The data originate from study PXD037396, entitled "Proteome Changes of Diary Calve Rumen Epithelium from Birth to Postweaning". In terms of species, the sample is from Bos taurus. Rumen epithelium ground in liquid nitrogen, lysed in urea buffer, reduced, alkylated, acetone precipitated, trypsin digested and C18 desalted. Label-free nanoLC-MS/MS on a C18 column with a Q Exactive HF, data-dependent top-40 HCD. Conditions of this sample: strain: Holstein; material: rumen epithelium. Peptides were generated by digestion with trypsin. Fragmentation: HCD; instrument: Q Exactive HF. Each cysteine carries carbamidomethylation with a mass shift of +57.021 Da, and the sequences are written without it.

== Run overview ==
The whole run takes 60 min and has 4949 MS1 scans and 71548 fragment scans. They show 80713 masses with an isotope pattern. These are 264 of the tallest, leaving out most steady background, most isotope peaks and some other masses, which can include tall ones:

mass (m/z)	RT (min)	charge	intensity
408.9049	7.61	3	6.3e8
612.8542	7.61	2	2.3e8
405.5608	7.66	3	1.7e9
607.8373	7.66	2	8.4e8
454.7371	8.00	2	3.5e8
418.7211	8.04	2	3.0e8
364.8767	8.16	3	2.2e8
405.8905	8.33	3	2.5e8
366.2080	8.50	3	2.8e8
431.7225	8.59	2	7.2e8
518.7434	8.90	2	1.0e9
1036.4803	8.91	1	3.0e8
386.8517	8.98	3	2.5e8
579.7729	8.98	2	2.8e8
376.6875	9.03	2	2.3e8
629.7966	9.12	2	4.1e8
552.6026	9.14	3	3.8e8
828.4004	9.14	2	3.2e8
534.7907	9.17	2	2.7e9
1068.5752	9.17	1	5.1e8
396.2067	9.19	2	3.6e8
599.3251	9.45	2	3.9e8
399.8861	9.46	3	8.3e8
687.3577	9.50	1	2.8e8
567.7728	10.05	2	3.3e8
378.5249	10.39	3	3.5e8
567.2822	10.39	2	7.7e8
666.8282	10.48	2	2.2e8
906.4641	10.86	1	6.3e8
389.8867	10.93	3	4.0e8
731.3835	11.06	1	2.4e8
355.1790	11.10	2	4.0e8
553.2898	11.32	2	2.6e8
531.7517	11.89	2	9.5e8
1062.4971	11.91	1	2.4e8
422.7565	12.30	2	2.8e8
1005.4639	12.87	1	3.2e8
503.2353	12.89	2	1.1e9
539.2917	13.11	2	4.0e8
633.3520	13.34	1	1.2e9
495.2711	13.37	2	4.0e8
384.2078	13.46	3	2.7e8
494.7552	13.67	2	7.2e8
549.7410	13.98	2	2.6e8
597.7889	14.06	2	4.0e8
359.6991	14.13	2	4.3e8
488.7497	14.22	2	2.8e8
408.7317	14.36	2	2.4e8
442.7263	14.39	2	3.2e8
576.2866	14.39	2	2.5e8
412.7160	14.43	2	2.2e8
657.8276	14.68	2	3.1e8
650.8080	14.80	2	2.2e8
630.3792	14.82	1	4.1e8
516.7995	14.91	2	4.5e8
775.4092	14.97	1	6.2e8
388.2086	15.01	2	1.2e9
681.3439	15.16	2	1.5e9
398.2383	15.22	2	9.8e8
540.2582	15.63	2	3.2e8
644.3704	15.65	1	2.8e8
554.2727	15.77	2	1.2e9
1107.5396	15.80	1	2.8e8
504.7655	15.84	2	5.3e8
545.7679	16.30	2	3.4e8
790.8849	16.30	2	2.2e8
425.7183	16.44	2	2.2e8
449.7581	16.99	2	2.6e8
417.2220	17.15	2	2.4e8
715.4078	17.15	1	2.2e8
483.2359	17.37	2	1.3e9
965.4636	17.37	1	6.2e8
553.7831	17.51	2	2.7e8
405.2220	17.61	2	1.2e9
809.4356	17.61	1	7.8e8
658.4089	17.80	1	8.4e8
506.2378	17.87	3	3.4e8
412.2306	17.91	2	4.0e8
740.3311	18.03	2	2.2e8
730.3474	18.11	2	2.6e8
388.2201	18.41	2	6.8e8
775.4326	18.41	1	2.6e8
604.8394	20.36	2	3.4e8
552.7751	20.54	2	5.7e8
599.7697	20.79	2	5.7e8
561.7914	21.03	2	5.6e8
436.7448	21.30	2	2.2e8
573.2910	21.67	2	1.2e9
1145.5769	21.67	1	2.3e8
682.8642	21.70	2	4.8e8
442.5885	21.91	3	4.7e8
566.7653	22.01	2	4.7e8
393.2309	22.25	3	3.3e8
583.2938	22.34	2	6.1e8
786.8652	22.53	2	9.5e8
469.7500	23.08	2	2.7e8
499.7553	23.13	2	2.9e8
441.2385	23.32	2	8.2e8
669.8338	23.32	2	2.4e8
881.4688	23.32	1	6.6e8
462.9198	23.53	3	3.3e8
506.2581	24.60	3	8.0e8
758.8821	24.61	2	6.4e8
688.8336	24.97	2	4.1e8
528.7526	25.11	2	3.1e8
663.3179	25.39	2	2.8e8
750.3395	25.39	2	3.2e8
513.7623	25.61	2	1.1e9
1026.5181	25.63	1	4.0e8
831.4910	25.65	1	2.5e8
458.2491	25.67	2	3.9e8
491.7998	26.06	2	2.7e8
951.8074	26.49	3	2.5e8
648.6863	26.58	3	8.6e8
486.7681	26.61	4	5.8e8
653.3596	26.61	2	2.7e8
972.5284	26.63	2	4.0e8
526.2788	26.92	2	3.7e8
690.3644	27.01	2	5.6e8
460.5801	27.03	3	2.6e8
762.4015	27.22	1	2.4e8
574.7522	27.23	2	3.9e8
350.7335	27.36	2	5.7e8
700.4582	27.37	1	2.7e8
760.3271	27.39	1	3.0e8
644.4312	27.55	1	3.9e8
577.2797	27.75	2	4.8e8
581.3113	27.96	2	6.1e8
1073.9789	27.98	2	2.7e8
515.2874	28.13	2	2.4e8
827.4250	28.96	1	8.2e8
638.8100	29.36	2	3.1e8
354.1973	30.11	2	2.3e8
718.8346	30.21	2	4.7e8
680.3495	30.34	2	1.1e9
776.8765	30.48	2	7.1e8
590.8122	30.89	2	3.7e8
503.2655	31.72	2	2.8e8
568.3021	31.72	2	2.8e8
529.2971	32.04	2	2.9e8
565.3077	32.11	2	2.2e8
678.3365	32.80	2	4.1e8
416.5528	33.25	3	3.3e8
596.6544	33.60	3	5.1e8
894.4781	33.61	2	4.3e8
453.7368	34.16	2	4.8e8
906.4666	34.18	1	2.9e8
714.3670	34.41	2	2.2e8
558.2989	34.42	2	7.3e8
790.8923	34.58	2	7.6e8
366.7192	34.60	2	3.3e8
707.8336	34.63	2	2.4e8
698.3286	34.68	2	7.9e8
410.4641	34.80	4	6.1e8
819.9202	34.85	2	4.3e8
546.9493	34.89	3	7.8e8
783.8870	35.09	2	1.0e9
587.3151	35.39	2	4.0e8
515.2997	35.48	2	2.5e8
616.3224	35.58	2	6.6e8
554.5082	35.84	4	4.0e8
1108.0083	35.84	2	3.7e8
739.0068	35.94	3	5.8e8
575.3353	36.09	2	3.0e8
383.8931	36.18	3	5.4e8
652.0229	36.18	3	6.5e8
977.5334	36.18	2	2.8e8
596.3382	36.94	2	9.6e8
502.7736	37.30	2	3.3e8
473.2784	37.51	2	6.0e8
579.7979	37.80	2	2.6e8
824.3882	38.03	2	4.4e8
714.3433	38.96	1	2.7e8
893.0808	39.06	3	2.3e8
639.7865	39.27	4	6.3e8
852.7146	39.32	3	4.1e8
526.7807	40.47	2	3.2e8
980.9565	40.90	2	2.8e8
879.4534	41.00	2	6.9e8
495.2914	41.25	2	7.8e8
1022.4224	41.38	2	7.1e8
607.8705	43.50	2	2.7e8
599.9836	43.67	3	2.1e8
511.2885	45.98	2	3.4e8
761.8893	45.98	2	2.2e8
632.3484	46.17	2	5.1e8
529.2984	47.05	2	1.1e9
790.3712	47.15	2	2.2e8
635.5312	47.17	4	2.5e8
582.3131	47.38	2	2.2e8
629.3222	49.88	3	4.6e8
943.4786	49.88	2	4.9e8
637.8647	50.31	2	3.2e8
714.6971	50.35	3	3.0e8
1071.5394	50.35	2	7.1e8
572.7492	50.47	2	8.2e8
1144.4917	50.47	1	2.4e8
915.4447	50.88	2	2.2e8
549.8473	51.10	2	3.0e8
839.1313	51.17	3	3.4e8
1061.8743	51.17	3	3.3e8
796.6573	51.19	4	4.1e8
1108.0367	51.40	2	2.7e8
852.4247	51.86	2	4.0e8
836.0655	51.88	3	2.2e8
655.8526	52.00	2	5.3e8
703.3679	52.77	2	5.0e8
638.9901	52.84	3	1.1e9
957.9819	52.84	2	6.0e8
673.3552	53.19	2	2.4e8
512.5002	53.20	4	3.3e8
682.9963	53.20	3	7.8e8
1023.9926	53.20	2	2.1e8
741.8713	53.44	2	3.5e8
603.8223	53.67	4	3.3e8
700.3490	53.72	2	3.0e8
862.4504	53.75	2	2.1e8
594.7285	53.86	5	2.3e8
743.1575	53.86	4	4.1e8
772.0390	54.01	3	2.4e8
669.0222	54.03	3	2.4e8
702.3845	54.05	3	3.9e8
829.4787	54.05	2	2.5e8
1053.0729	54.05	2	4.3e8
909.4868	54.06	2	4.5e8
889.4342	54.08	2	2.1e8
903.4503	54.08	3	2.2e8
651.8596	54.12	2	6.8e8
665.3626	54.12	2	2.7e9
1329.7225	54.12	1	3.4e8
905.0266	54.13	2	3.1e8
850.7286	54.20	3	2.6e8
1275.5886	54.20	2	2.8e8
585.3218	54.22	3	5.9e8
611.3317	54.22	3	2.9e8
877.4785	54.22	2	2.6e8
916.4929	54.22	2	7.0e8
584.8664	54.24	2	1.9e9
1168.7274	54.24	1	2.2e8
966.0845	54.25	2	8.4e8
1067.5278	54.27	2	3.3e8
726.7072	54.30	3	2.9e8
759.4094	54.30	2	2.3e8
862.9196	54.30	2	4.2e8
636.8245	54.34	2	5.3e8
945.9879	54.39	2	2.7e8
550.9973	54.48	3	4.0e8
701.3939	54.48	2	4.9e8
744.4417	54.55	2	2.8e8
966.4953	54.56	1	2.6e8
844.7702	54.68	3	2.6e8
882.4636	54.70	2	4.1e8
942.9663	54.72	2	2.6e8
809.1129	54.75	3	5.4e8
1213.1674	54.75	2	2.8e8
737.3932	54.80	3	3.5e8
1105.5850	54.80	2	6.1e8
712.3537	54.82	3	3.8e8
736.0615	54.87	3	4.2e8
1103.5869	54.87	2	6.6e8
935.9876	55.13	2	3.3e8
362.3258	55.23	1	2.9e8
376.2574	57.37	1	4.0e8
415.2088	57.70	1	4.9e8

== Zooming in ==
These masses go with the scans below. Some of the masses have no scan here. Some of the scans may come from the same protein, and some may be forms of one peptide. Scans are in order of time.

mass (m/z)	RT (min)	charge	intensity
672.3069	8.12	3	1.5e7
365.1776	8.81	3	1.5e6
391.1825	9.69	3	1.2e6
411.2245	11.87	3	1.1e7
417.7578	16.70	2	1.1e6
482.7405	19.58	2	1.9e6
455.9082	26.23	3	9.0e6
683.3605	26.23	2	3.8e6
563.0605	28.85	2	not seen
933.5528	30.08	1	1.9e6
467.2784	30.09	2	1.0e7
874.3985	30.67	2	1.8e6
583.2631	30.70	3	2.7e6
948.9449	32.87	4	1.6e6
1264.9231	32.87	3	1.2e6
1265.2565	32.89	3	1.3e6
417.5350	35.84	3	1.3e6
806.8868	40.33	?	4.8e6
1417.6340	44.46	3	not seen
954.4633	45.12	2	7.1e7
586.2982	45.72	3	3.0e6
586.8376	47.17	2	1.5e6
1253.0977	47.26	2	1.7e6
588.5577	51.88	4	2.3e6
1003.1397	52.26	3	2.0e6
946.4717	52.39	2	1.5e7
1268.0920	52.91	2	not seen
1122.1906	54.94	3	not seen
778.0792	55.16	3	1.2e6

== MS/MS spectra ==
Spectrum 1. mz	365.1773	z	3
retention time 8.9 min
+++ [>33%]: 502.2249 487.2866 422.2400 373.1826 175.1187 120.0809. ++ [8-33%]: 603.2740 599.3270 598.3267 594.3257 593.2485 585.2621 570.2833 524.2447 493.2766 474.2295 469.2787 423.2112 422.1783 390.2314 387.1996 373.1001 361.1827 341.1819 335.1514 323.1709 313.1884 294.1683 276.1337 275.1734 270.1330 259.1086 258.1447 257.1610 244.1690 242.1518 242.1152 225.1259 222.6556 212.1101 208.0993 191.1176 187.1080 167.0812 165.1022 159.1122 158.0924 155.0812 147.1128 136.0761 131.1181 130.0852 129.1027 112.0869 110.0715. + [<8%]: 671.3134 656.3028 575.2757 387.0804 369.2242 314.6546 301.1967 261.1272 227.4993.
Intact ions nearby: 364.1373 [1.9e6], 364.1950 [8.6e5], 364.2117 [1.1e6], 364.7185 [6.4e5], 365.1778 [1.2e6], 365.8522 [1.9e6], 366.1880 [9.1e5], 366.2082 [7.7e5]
Leading candidate: RHEFYGER
Probability: 0.99
Protein: Septin-10 (SEPTIN10, Q2KJB1)
Peak annotations: 120.08 (F immonium), 175.12 (y1), 361.18 (y3), 136.08 (Y immonium), 110.07 (H immonium), 524.24 (y4), 423.21 (b3), 294.17 (b2), 112.09 (R-NH3 immonium), 158.09 (y1-NH3), 212.11 (b3^2+), 570.28 (b4), 671.31 (y5)

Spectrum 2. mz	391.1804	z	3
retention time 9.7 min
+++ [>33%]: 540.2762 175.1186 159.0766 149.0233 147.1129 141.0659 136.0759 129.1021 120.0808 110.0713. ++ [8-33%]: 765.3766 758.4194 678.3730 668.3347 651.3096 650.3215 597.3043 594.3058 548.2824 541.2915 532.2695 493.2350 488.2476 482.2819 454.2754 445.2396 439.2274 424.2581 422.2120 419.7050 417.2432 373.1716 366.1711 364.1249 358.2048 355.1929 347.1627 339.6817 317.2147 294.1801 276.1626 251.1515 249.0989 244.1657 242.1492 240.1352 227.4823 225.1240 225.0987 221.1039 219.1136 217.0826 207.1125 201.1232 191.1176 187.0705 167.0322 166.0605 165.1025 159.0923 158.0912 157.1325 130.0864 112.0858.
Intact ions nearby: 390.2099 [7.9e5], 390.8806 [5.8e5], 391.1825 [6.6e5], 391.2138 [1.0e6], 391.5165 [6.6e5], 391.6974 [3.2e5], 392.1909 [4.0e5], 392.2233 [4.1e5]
Leading candidate: GEFCHSHGIK
Probability: 0.99
Protein: Ubiquitin-like modifier-activating enzyme 1 (UBA1, A3KMV5)
Peak annotations: 110.07 (H immonium), 120.08 (F immonium), 129.10 (y1-H2O), 147.11 (y1), 159.08 (a2), 130.09 (y1-NH3), 187.07 (b2), 678.37 (y6), 493.24 (y8^2+), 419.71 (y7^2+), 339.68 (y6^2+), 454.28 (y4), 317.21 (y3)

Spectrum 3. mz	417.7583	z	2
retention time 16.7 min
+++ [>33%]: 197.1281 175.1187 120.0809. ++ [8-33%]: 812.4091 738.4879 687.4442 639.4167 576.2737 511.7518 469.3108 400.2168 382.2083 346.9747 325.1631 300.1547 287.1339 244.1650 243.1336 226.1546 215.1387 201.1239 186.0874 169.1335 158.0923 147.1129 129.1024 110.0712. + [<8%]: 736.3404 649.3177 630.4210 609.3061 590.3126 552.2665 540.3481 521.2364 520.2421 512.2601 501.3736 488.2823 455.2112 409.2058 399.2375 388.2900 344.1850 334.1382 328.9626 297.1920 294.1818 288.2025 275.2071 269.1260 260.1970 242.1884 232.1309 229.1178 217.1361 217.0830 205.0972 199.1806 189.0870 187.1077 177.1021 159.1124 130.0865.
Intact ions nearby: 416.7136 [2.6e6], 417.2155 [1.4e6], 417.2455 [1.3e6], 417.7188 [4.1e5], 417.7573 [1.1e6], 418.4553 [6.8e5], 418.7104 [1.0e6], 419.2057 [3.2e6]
Leading candidate: FGEILKK
Probability: 0.99
Protein: Adenosine kinase (ADK, A0AAA9RZ79)
Peak annotations: 120.08 (F immonium), 129.10 (y1-H2O), 687.44 (y6), 147.11 (y1), 205.10 (b2), 130.09 (y1-NH3), 275.21 (y2), 177.10 (a2), 501.37 (y4), 334.14 (b3), 630.42 (y5), 388.29 (y3)

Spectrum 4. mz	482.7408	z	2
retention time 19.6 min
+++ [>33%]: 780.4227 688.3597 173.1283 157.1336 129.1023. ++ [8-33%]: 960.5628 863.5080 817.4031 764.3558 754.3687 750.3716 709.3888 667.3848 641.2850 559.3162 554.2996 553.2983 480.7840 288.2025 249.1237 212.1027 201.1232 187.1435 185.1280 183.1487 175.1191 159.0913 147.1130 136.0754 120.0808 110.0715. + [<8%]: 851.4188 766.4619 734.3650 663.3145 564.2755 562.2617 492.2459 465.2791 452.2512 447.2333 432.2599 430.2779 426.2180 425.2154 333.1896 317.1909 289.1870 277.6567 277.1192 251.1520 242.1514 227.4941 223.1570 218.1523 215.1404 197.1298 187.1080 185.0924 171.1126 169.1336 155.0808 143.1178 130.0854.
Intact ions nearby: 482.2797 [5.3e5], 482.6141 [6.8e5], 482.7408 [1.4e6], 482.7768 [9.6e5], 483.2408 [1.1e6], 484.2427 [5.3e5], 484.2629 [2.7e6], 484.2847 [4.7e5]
Leading candidate: FEEELAAR
Probability: 0.95
Could also be: SITTDNWK (0.05)
Protein: Nucleobindin-1 (NUCB1, Q0P569)
Peak annotations (top candidate): 688.36 (y6), 120.08 (F immonium), 175.12 (y1), 249.12 (a2), 817.40 (y7), 559.32 (y5), 277.12 (b2), 430.28 (y4), 317.19 (y3)
Probably co-isolated: ALAGVTYAAK (2+, m/z 482.78): 147.11 (y1), 185.13 (b2), 289.19 (y3), 452.25 (y4), 553.30 (y5), 709.39 (y7), 780.42 (y8)

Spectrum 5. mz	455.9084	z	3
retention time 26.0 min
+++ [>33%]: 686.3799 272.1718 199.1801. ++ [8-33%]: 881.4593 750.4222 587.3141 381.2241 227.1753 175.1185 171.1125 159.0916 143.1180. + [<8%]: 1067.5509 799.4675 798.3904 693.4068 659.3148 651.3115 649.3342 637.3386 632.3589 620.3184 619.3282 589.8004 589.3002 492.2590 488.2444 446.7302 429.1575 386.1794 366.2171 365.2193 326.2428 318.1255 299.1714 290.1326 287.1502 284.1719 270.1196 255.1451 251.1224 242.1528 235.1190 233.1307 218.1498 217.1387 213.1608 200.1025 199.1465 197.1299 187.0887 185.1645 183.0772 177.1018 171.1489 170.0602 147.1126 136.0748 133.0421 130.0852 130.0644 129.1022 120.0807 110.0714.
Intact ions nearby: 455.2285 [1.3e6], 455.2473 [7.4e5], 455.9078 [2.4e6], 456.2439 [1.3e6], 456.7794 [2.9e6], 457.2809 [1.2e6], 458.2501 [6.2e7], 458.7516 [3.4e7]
Leading candidate: VAQWMIQQPHK
Probability: 0.99
Protein: Adenosine kinase (ADK, A0AAA9RZ79)
Peak annotations: 381.22 (y3), 750.42 (y6), 159.09 (W immonium), 143.12 (a2), 881.46 (y7), 171.11 (b2), 147.11 (y1), 110.07 (H immonium), 637.34 (y5), 620.32 (y5-NH3), 255.15 (y4^2+), 129.10 (y1-H2O), 284.17 (y2), 1067.55 (y8), 492.26 (y4-NH3), 130.09 (y1-NH3), 299.17 (b3), 386.18 (int AQW)
Probably co-isolated: LLVVTDPR (2+, m/z 456.78): 175.12 (y1), 227.18 (b2), 272.17 (y2), 326.24 (b3), 488.24 (y4), 587.31 (y5), 686.38 (y6), 799.47 (y7)

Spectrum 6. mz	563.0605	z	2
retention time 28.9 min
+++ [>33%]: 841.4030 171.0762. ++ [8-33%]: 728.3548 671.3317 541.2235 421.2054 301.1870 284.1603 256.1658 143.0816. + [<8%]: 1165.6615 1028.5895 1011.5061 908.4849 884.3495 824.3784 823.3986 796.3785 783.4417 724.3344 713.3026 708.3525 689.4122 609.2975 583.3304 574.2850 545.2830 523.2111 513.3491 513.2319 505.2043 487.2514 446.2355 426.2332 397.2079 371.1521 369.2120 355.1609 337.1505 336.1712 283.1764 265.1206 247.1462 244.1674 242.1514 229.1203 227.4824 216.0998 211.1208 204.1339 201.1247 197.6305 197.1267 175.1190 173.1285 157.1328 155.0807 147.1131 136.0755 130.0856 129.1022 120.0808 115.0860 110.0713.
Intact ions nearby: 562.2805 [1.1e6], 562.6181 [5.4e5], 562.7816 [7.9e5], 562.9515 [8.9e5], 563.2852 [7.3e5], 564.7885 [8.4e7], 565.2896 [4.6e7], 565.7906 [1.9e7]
Leading candidate: none found

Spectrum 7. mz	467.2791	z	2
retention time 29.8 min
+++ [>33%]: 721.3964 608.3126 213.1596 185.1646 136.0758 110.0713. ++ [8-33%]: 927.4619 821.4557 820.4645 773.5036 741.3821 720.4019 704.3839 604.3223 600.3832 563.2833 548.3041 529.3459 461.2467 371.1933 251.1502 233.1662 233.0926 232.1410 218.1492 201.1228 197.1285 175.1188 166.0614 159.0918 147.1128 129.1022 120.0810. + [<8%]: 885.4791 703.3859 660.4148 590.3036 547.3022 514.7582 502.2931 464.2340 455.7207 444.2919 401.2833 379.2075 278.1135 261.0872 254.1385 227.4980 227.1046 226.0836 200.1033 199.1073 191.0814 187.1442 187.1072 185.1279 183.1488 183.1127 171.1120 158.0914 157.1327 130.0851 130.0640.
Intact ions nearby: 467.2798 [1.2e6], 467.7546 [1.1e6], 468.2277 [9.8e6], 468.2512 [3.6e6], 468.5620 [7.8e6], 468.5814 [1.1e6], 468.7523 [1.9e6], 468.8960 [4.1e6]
Leading candidate: IVIFTQGR
Probability: 0.99
Protein: Adenosine kinase (ADK, A0AAA9RZ79)
Peak annotations: 721.40 (y6), 185.16 (a2), 608.31 (y5), 213.16 (b2), 461.25 (y4), 175.12 (y1), 820.46 (y7), 120.08 (F immonium), 704.38 (y6-NH3), 232.14 (y2), 703.39 (y6-H2O), 158.09 (y1-NH3), 590.30 (y5-H2O)
Probably co-isolated: YNPTWHCIVGR (3+, m/z 468.23): 278.11 (b2), 444.29 (y4), 604.32 (y5), 741.38 (y6), 927.46 (y7)

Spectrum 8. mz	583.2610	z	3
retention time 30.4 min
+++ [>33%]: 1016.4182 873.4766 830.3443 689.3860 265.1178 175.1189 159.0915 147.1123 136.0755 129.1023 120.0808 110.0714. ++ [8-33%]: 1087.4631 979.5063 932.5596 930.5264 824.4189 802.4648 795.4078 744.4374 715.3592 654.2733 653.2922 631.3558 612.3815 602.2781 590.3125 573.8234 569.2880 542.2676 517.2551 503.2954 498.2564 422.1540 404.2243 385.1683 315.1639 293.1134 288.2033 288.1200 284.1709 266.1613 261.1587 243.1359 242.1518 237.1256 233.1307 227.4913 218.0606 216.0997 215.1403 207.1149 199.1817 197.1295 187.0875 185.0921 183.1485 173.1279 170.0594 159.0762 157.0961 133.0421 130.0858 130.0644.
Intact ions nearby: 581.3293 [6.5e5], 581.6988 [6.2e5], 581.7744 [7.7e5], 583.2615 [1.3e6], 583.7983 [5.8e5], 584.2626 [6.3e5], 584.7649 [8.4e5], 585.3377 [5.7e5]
Leading candidate: YPSAELAWCQEEHK
Probability: 0.99
Protein: 2-oxoglutarate dehydrogenase complex component E1 (OGDH, Q148N0)
Peak annotations: 159.09 (W immonium), 136.08 (Y immonium), 830.34 (y6), 110.07 (H immonium), 1016.42 (y7), 129.10 (y1-H2O), 147.11 (y1), 1087.46 (y8), 385.17 (int PSAE), 288.12 (int SAE), 284.17 (y2), 653.29 (y5-NH3), 207.11 (y3^2+), 569.29 (int PSAELA), 130.09 (y1-NH3), 498.26 (int PSAEL), 133.04 (C(cam) immonium), 233.13 (a2), 266.16 (y2-H2O)
Probably co-isolated: YEELQVTAGR (2+, m/z 583.30): 175.12 (y1), 293.11 (b2), 404.22 (y4), 422.15 (b3), 503.30 (y5), 744.44 (y7), 873.48 (y8)

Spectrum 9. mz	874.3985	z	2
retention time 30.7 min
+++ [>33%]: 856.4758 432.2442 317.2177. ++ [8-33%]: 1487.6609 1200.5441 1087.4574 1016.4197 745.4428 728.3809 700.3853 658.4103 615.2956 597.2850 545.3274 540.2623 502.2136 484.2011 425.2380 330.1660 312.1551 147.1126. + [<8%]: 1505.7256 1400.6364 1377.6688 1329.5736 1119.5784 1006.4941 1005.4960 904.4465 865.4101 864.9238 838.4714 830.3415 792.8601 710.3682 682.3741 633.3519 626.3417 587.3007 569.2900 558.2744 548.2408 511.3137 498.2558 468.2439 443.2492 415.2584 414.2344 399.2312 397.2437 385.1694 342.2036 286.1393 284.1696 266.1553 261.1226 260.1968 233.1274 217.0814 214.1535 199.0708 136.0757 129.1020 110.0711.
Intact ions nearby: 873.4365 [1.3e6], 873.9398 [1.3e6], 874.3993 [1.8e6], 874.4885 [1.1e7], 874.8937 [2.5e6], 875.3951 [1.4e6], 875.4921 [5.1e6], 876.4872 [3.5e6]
Same neutral mass as scan 8, in a different charge state and at about the same time. Shared peaks include that scan's y1, y2, y6, y7 and y8.
Leading candidate: YPSAELAWCQEEHK
Probability: 0.90
Protein: 2-oxoglutarate dehydrogenase complex component E1 (OGDH, Q148N0)
Peak annotations: 1087.46 (y8), 1016.42 (y7), 147.11 (y1), 1487.66 (y12), 1200.54 (y9), 830.34 (y6), 233.13 (a2), 1329.57 (y10), 792.86 (y13^2+), 136.08 (Y immonium), 284.17 (y2), 1400.64 (y11), 261.12 (b2), 129.10 (y1-H2O), 548.24 (b5), 110.07 (H immonium)

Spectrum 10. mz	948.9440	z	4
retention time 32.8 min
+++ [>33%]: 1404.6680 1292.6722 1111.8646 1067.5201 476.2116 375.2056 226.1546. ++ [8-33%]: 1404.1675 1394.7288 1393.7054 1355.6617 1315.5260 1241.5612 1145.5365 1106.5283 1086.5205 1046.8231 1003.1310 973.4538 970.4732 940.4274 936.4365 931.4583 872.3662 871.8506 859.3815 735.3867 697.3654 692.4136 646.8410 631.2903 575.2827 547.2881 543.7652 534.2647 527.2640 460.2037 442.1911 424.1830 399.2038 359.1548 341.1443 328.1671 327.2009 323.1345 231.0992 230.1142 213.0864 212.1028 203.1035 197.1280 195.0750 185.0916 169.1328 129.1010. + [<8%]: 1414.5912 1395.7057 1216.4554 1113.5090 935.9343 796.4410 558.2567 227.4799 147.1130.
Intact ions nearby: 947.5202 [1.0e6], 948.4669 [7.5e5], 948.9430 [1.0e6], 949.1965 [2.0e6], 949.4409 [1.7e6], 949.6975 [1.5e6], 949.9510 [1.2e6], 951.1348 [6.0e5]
Leading candidate: ETQTPVMAQPKEDEEEEDDVVTPKPPIEPEEEK
Probability: 0.90
Protein: Cytoplasmic dynein 1 intermediate chain 2 (DYNC1I2, Q0III3)
Peak annotations: 1067.52 (y9), 1111.86 (y29^3+), 1404.67 (y24^2+ iso1), 1292.67 (y11), 341.14 (b3-H2O), 631.29 (y5), 442.19 (b4-H2O), 534.26 (y9^2+), 213.09 (b2-H2O), 936.44 (y24^3+), 527.26 (int PVMAQ), 1404.17 (y24^2+), 1393.71 (y12), 697.37 (y12^2+), 1145.54 (y30^3+), 646.84 (y11^2+), 203.10 (y3^2+), 129.10 (y1-H2O), 399.20 (y10^3+), 327.20 (int TPK), 359.15 (b3), 460.20 (b4), 970.47 (y8), 231.10 (b2), 328.17 (int PVM), 796.44 (y14^2+), 147.11 (y1)

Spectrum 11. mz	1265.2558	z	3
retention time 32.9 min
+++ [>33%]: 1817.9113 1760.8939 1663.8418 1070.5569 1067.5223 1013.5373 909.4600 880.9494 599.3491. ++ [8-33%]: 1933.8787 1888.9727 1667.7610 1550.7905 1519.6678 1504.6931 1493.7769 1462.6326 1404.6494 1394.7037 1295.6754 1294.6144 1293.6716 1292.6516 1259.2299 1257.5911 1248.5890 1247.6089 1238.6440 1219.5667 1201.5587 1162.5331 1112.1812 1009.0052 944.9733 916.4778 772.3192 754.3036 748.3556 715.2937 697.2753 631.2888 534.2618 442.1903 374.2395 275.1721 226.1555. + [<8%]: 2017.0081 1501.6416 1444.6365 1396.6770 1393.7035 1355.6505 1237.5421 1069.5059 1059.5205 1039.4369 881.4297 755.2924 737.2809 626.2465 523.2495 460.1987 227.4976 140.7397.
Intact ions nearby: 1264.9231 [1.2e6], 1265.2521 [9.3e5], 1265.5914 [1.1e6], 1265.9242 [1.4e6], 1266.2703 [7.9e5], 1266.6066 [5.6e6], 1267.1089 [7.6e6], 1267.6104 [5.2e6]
Leading candidate: ETQTPVMAQPKEDEEEEDDVVTPKPPIEPEEEK with an M+1 precursor
Probability: 0.25
Could also be: ETQTPVMAQ[Deamidated]PKEDEEEEDDVVTPKPPIEPEEEK (0.05)
Protein: Cytoplasmic dynein 1 intermediate chain 2 (DYNC1I2, Q0III3), if the peptide is right
Peak annotations (top candidate): 1067.52 (y9), 1292.65 (y11), 631.29 (y5), 1933.88 (y17-NH3), 1394.70 (y12 iso1), 1259.23 (precursor-NH3^3+), 534.26 (y9^2+), 442.19 (b4-H2O), 1393.70 (y12), 460.20 (b4)

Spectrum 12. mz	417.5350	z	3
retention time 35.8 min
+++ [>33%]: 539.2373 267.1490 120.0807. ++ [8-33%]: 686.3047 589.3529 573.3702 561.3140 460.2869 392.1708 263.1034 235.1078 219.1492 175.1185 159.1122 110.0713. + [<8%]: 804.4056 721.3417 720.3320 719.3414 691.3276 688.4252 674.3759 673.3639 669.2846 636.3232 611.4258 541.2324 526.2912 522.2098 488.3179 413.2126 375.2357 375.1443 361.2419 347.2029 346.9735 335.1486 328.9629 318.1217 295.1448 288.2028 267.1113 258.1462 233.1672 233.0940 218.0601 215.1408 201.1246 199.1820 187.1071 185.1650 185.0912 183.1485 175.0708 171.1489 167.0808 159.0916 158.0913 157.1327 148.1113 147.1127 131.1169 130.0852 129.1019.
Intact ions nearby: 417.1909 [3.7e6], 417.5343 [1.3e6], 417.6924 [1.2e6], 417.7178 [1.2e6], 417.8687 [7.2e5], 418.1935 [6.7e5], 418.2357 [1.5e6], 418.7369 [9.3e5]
Leading candidate: SVEMMFLHEK
Probability: 0.99
Protein: Serpin family B member 2 (SERPINB2, F1N529)
Peak annotations: 120.08 (F immonium), 159.11 (a2), 110.07 (H immonium), 413.21 (y3), 147.11 (y1), 673.36 (y5), 804.41 (y6), 187.11 (b2), 129.10 (y1-H2O), 526.29 (y4), 130.09 (y1-NH3), 258.15 (y2-H2O)

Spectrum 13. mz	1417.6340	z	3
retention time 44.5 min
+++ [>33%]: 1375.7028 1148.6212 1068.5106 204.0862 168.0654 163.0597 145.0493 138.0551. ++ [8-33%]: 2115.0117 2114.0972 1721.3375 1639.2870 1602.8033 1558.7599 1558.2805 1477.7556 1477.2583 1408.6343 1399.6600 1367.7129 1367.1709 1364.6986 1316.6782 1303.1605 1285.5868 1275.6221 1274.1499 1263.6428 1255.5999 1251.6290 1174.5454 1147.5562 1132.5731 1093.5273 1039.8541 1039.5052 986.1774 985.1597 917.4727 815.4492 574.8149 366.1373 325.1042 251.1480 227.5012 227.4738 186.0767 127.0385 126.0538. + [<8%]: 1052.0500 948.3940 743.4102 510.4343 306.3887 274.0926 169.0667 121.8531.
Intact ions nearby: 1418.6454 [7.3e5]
Leading candidate: HLN[Glycan:HexNAc2Hex8]ASSFDVVLTDPVHPCGAVLAK with an M+1 precursor
Probability: 0.90
Protein: a variant or close relative of UDP-glucuronosyltransferase (UGT1A6, F6RHS8)
Peak annotations: 204.09 (HexNAc), 1375.70 (Y1^2+), 1148.62 (y11), 138.06 (HexNAc fragment), 168.07 (HexNAc-2H2O), 1477.76 (y14), 815.45 (y8), 186.08 (HexNAc-H2O), 985.16 (Y2^3+), 366.14 (HexHexNAc), 1399.66 (b13), 1274.15 (Y0^2+), 1558.28 (Y3^2+), 1477.26 (Y2^2+), 574.81 (y11^2+), 1364.70 (y13), 1639.29 (Y4^2+), 1263.64 (y12), 917.47 (Y1^3+), 251.15 (b2), 169.07 (HexNAc-2H2O iso1)

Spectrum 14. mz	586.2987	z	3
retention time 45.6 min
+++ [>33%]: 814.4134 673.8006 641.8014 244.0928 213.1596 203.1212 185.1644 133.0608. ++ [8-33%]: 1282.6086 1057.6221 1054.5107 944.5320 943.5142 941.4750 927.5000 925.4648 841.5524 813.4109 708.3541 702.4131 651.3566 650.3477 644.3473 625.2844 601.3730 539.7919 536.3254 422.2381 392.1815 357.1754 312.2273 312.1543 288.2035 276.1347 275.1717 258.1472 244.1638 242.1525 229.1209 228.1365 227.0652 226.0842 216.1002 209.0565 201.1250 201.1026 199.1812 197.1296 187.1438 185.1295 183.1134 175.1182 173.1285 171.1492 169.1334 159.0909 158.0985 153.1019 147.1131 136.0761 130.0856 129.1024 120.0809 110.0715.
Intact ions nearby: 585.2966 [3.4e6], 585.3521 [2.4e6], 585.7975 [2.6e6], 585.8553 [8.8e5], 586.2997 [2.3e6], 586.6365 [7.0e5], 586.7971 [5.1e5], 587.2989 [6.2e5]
Leading candidate: VLVVPMEGSHWLSM[Oxidation]R
Probability: 0.85
Could also be: VLVVPM[Oxidation]EGSHWLSMR (0.05)
Protein: UDP-glucuronosyltransferase (UGT1A6, F6RHS8)
Peak annotations (top candidate): 213.16 (b2), 185.16 (a2), 673.80 (y11^2+), 641.80 (y11-CH4SO^2+), 175.12 (y1), 312.23 (b3), 110.07 (H immonium), 159.09 (W immonium), 1054.51 (y9-CH4SO), 925.46 (y8-CH4SO), 708.35 (y5), 644.35 (y5-CH4SO)

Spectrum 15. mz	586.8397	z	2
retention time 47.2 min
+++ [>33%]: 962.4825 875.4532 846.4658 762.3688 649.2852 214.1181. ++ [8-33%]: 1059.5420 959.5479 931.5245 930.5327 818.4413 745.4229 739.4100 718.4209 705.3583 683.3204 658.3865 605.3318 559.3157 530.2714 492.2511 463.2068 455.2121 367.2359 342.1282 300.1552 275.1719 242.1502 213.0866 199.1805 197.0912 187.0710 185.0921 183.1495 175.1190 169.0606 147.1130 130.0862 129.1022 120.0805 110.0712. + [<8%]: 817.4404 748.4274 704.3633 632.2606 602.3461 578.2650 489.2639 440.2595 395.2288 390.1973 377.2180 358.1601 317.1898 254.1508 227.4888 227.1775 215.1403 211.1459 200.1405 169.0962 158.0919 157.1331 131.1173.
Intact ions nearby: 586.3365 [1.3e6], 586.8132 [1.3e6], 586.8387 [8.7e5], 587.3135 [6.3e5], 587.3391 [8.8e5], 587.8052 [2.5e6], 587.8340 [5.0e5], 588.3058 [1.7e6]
Leading candidate: VNLTSVLEAAR
Probability: 0.90
Protein: Peroxiredoxin-like 2A (PRXL2A, Q3ZBK2)
Peak annotations: 846.47 (y8), 214.12 (b2), 745.42 (y7), 959.55 (y9), 175.12 (y1), 559.32 (y5), 197.09 (b2-NH3), 658.39 (y6), 317.19 (y3), 158.09 (y1-NH3)
Probably co-isolated: EGLLLWCQR (2+, m/z 587.81): 187.07 (b2), 300.16 (b3), 463.21 (y3), 649.29 (y4), 762.37 (y5), 875.45 (y6)

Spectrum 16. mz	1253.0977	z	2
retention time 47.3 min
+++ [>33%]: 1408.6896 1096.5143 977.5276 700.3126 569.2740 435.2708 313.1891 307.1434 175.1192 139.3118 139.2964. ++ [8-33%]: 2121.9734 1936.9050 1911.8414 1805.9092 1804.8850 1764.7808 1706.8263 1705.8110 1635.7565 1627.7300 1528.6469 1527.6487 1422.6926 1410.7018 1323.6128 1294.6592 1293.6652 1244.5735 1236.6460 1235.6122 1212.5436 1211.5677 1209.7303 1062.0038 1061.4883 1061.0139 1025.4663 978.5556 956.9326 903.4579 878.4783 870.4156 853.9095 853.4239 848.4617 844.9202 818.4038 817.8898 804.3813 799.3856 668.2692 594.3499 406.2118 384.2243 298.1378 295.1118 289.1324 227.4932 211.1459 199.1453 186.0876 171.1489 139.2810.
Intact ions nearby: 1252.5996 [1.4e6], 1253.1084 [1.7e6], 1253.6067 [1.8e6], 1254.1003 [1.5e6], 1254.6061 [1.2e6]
Leading candidate: VVNAPIFHVN[Deamidated]SDDPEAVMYVCK
Probability: 0.15
Could also be: VVNAPIFHVNSDDPEAVMYVCK with an M+1 precursor (0.10)
Protein: 2-oxoglutarate dehydrogenase complex component E1 (OGDH, Q148N0), if the peptide is right
Peak annotations (top candidate): 307.14 (y2), 1096.51 (y9), 700.31 (y5), 569.27 (y4), 313.19 (b3), 406.21 (y3), 853.91 (b16^2+), 1244.57 (precursor-NH3^2+), 384.22 (b4), 878.48 (b8), 1061.49 (y18^2+), 1764.78 (y15), 594.35 (b6), 1706.83 (b16), 1294.66 (b12), 1528.65 (y13), 171.15 (a2), 298.14 (int PEA), 1911.84 (y16), 799.39 (y6), 199.15 (b2), 1627.73 (y14), 1936.91 (b18), 870.42 (y7), 186.09 (int NA), 289.13 (y2-H2O), 1635.76 (b15), 295.11 (int MY), 2121.97 (y18), 211.15 (int PI)

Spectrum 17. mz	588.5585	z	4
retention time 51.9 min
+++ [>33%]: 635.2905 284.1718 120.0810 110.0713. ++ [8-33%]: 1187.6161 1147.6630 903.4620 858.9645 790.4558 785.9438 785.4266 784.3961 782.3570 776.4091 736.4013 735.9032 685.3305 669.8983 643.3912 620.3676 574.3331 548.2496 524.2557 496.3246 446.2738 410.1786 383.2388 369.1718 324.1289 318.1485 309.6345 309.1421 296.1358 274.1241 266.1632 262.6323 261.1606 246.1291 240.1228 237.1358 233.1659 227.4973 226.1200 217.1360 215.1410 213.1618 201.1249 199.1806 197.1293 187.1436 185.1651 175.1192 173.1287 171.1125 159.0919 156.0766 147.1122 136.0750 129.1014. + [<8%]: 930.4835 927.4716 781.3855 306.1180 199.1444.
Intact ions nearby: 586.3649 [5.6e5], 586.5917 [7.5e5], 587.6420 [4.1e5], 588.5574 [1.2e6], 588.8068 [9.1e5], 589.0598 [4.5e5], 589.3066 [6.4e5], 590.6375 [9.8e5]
Leading candidate: TGHGGPQFVADHPFLFFIVHK
Probability: 0.99
Protein: Serpin family B member 2 (SERPINB2, F1N529)
Peak annotations: 120.08 (F immonium), 110.07 (H immonium), 284.17 (y2), 635.29 (b7), 1147.66 (y9), 410.18 (b5), 782.36 (b8), 147.11 (y1), 324.13 (int ADH), 129.10 (y1-H2O), 266.16 (y2-H2O), 643.39 (y5), 736.40 (y12^2+ iso1), 383.24 (y3), 496.32 (y4), 790.46 (y6), 735.90 (y12^2+), 318.15 (b7^2+), 237.14 (int VH), 785.43 (y13^2+), 261.16 (int FL), 296.14 (b3), 226.12 (int PQ), 171.11 (int VA), 309.63 (b7-NH3^2+), 233.17 (int FL-CO), 574.33 (y9^2+), 858.96 (y14^2+), 309.14 (b7-H2O^2+), 781.39 (b15^2+)

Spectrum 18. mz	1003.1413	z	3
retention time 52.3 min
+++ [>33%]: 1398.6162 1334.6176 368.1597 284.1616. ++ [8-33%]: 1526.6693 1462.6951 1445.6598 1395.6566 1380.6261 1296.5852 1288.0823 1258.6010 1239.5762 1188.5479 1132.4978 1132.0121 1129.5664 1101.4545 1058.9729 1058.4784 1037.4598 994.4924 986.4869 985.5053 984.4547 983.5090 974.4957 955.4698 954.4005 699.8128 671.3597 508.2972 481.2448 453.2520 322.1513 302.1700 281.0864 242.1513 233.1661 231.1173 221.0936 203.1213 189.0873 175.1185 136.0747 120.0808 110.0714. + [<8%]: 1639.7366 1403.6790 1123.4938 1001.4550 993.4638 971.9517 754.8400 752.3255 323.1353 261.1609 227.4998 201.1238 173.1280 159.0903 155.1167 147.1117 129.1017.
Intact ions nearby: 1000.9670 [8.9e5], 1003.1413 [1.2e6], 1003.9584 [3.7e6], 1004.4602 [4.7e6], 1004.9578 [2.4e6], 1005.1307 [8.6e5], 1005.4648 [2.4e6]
Leading candidate: STLIDTLFNTNFEDHESSHFYPHVR with an M+1 precursor
Probability: 0.99
Protein: Septin-10 (SEPTIN10, Q2KJB1)
Peak annotations: 284.16 (b3-H2O), 120.08 (F immonium), 508.30 (y4), 175.12 (y1), 1132.01 (y18^2+), 1058.97 (y17^2+ iso1), 110.07 (H immonium), 1296.59 (y21^2+), 1395.66 (y11), 302.17 (b3), 671.36 (y5), 1129.57 (y9), 1058.48 (y17^2+), 136.07 (Y immonium), 1258.60 (y10), 1288.08 (y21-NH3^2+), 189.09 (b2), 1188.55 (y19^2+), 1123.49 (y18-NH3^2+), 1001.46 (y16^2+), 1639.74 (y13)

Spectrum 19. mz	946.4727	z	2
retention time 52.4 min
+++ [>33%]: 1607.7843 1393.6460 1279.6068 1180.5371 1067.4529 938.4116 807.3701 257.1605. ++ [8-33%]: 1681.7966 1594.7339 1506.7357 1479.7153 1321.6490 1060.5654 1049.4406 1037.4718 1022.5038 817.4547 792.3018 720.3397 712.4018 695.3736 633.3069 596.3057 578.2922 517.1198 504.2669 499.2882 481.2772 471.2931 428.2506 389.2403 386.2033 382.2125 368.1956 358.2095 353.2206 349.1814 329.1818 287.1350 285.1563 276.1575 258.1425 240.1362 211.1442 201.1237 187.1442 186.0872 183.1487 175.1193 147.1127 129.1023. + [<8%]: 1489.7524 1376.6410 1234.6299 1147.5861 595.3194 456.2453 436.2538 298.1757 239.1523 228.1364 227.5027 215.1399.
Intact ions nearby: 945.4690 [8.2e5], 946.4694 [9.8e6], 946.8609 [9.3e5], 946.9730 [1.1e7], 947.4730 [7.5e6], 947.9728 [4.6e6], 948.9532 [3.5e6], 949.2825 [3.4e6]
Leading candidate: GAGVTLNVLEMSSEDLEK
Probability: 0.99
Protein: UDP-glucuronosyltransferase (UGT1A6, F6RHS8)
Peak annotations: 1180.54 (y10), 1067.45 (y9), 1393.65 (y12), 1279.61 (y11), 257.16 (a4), 938.41 (y8), 807.37 (y7), 1607.78 (y14), 186.09 (b3), 1506.74 (y13), 720.34 (y6), 129.10 (y1-H2O), 481.28 (b6-H2O), 504.27 (y4), 386.20 (b5), 258.14 (y2-H2O), 596.31 (b7-NH3), 285.16 (b4), 329.18 (int TLN), 358.21 (a5), 695.37 (b8-NH3), 201.12 (int VT), 389.24 (y3), 633.31 (y5), 712.40 (b8), 499.29 (b6), 368.20 (b5-H2O), 1049.44 (y9-H2O), 471.29 (a6), 147.11 (y1), 428.25 (int VTLN), 276.16 (y2), 187.14 (int TL-CO), 456.25 (int NVLE), 1376.64 (y12-NH3), 215.14 (int TL), 595.32 (b7-H2O), 228.14 (int LN)

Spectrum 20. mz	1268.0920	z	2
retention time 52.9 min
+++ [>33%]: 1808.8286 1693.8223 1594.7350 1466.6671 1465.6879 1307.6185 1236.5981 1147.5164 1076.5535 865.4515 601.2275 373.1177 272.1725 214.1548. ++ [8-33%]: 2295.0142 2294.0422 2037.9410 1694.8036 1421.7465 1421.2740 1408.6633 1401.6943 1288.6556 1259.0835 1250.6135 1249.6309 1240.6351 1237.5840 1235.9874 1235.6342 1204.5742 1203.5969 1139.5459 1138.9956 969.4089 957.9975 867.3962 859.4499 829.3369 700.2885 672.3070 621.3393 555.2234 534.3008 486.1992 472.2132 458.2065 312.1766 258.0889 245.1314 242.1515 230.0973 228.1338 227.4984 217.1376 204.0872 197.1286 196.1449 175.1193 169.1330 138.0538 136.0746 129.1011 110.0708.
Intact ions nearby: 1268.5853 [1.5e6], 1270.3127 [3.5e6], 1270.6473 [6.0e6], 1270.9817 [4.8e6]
Leading candidate: QIPCDLDVEGTACPNPFSYVPR
Probability: 0.99
Protein: UDP-glucuronosyltransferase (UGT1A6, F6RHS8)
Peak annotations: 1465.69 (y13), 601.23 (int PCDLD), 1594.74 (y14), 1076.55 (y9), 272.17 (y2), 373.12 (int PCD), 1236.60 (y10), 865.45 (y7), 214.15 (a2), 1307.62 (y11), 1808.83 (y16), 1693.82 (y15), 1147.52 (y20^2+), 486.20 (int IPCD), 175.12 (y1), 258.09 (int PC), 1259.08 (precursor-H2O^2+), 197.13 (int VP), 1408.66 (y12), 2294.04 (y20), 621.34 (y5), 242.15 (b2), 230.10 (int PC-CO), 1139.00 (y20-NH3^2+), 169.13 (int VP-CO), 136.07 (Y immonium), 534.30 (y4)

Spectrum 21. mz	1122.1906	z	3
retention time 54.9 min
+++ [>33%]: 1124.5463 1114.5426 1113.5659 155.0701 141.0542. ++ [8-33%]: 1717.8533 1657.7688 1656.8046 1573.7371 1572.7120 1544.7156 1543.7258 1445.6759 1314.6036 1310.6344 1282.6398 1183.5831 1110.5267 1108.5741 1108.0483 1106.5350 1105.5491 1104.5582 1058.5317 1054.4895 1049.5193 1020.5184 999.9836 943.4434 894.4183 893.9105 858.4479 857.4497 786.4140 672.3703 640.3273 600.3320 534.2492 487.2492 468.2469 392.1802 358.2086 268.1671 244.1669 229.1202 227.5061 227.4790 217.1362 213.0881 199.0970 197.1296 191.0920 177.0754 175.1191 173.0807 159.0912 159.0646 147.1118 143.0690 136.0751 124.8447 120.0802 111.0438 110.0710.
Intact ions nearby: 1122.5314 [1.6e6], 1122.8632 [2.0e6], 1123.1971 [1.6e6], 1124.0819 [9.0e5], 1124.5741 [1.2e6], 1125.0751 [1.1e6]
Leading candidate: TAPVAAEPFLSGTSSNYVEEMYYAWLENPK
Probability: 0.90
Protein: 2-oxoglutarate dehydrogenase complex component E1 (OGDH, Q148N0)
Peak annotations: 136.08 (Y immonium), 358.21 (y3), 244.17 (y2), 786.41 (y6), 120.08 (F immonium), 468.25 (int PVAAE), 487.25 (y4), 159.09 (W immonium), 600.33 (y5), 1020.52 (y8), 1183.58 (y9), 640.33 (b7), 857.45 (y7), 268.17 (int APV), 147.11 (y1), 1314.60 (y10), 1572.71 (y12), 392.18 (int YVE)

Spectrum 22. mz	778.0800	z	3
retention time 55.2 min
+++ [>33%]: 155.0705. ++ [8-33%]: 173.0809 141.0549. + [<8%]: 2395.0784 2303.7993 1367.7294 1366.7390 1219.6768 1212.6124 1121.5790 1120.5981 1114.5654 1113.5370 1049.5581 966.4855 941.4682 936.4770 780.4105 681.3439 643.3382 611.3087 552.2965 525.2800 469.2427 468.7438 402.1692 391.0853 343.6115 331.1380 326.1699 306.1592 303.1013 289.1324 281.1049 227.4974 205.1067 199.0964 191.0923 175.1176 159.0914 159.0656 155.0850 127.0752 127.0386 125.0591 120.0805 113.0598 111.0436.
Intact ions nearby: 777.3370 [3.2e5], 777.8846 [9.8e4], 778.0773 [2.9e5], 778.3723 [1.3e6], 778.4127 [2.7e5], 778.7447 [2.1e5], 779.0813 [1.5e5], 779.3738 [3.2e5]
Leading candidate: DRPIEPLDLAVFWVEFVMR
Probability: 0.99
Protein: UDP-glucuronosyltransferase (UGT1A6, F6RHS8)
Peak annotations: 936.48 (b8), 1113.54 (y8), 780.41 (y6), 1120.60 (b10), 966.49 (y7), 681.34 (y5), 159.09 (W immonium), 120.08 (F immonium), 611.31 (b5), 1219.68 (b11), 552.30 (y4), 525.28 (b9^2+), 1212.61 (y9), 326.17 (int PLD), 289.13 (y2-NH3), 1366.74 (b12), 1049.56 (b9), 175.12 (y1), 306.16 (y2), 469.24 (b8^2+ iso1), 468.74 (b8^2+)

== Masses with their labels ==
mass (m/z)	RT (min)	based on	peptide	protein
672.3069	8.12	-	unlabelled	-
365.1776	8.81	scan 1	RHEFYGER	SEPTIN10
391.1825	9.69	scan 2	GEFCHSHGIK	UBA1
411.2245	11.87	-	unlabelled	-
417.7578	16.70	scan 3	FGEILKK	ADK
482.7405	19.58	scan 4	FEEELAAR	NUCB1
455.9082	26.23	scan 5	VAQWMIQQPHK	ADK
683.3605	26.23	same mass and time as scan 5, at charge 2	VAQWMIQQPHK	ADK
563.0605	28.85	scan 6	unlabelled	-
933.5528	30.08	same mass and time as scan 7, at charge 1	IVIFTQGR	ADK
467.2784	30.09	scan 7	IVIFTQGR	ADK
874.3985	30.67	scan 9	YPSAELAWCQEEHK	OGDH
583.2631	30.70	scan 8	YPSAELAWCQEEHK	OGDH
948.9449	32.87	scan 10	ETQTPVMAQPKEDEEEEDDVVTPKPPIEPEEEK	DYNC1I2
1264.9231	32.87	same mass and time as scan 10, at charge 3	ETQTPVMAQPKEDEEEEDDVVTPKPPIEPEEEK	DYNC1I2
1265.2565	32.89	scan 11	ETQTPVMAQPKEDEEEEDDVVTPKPPIEPEEEK with an M+1 precursor (only a guess)	DYNC1I2, if the peptide is right
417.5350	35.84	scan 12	SVEMMFLHEK	SERPINB2
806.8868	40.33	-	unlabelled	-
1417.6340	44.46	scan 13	HLN[Glycan:HexNAc2Hex8]ASSFDVVLTDPVHPCGAVLAK with an M+1 precursor	a variant or close relative of UGT1A6
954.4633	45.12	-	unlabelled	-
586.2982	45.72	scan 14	VLVVPMEGSHWLSM[Oxidation]R (site uncertain)	UGT1A6
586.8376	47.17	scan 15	VNLTSVLEAAR	PRXL2A
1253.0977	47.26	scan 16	VVNAPIFHVN[Deamidated]SDDPEAVMYVCK (only a guess)	OGDH, if the peptide is right
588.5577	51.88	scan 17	TGHGGPQFVADHPFLFFIVHK	SERPINB2
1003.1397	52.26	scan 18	STLIDTLFNTNFEDHESSHFYPHVR with an M+1 precursor	SEPTIN10
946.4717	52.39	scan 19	GAGVTLNVLEMSSEDLEK	UGT1A6
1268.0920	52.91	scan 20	QIPCDLDVEGTACPNPFSYVPR	UGT1A6
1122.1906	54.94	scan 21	TAPVAAEPFLSGTSSNYVEEMYYAWLENPK	OGDH
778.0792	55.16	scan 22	DRPIEPLDLAVFWVEFVMR	UGT1A6

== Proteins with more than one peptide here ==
- Scans 1 and 18: 2 peptides of Septin-10 (SEPTIN10, Q2KJB1). These scans cover residues 79-103 and 351-358 of its 453 residues.
- Scans 3, 5 and 7: 3 peptides of Adenosine kinase (ADK, A0AAA9RZ79). These scans cover residues 89-99, 112-118 and 278-285 of its 362 residues.
- Scans 8, 9 and 21: 2 peptides of 2-oxoglutarate dehydrogenase complex component E1 (OGDH, Q148N0). These scans cover residues 41-70 and 948-961 of its 1023 residues. Scan 16 may belong here too.
- Scans 12 and 17: 2 peptides of Serpin family B member 2 (SERPINB2, F1N529). These scans cover residues 232-241 and 362-382 of its 396 residues.
- Scans 13, 14, 19, 20 and 22: 5 peptides of UDP-glucuronosyltransferase (UGT1A6, F6RHS8) or of its close relatives.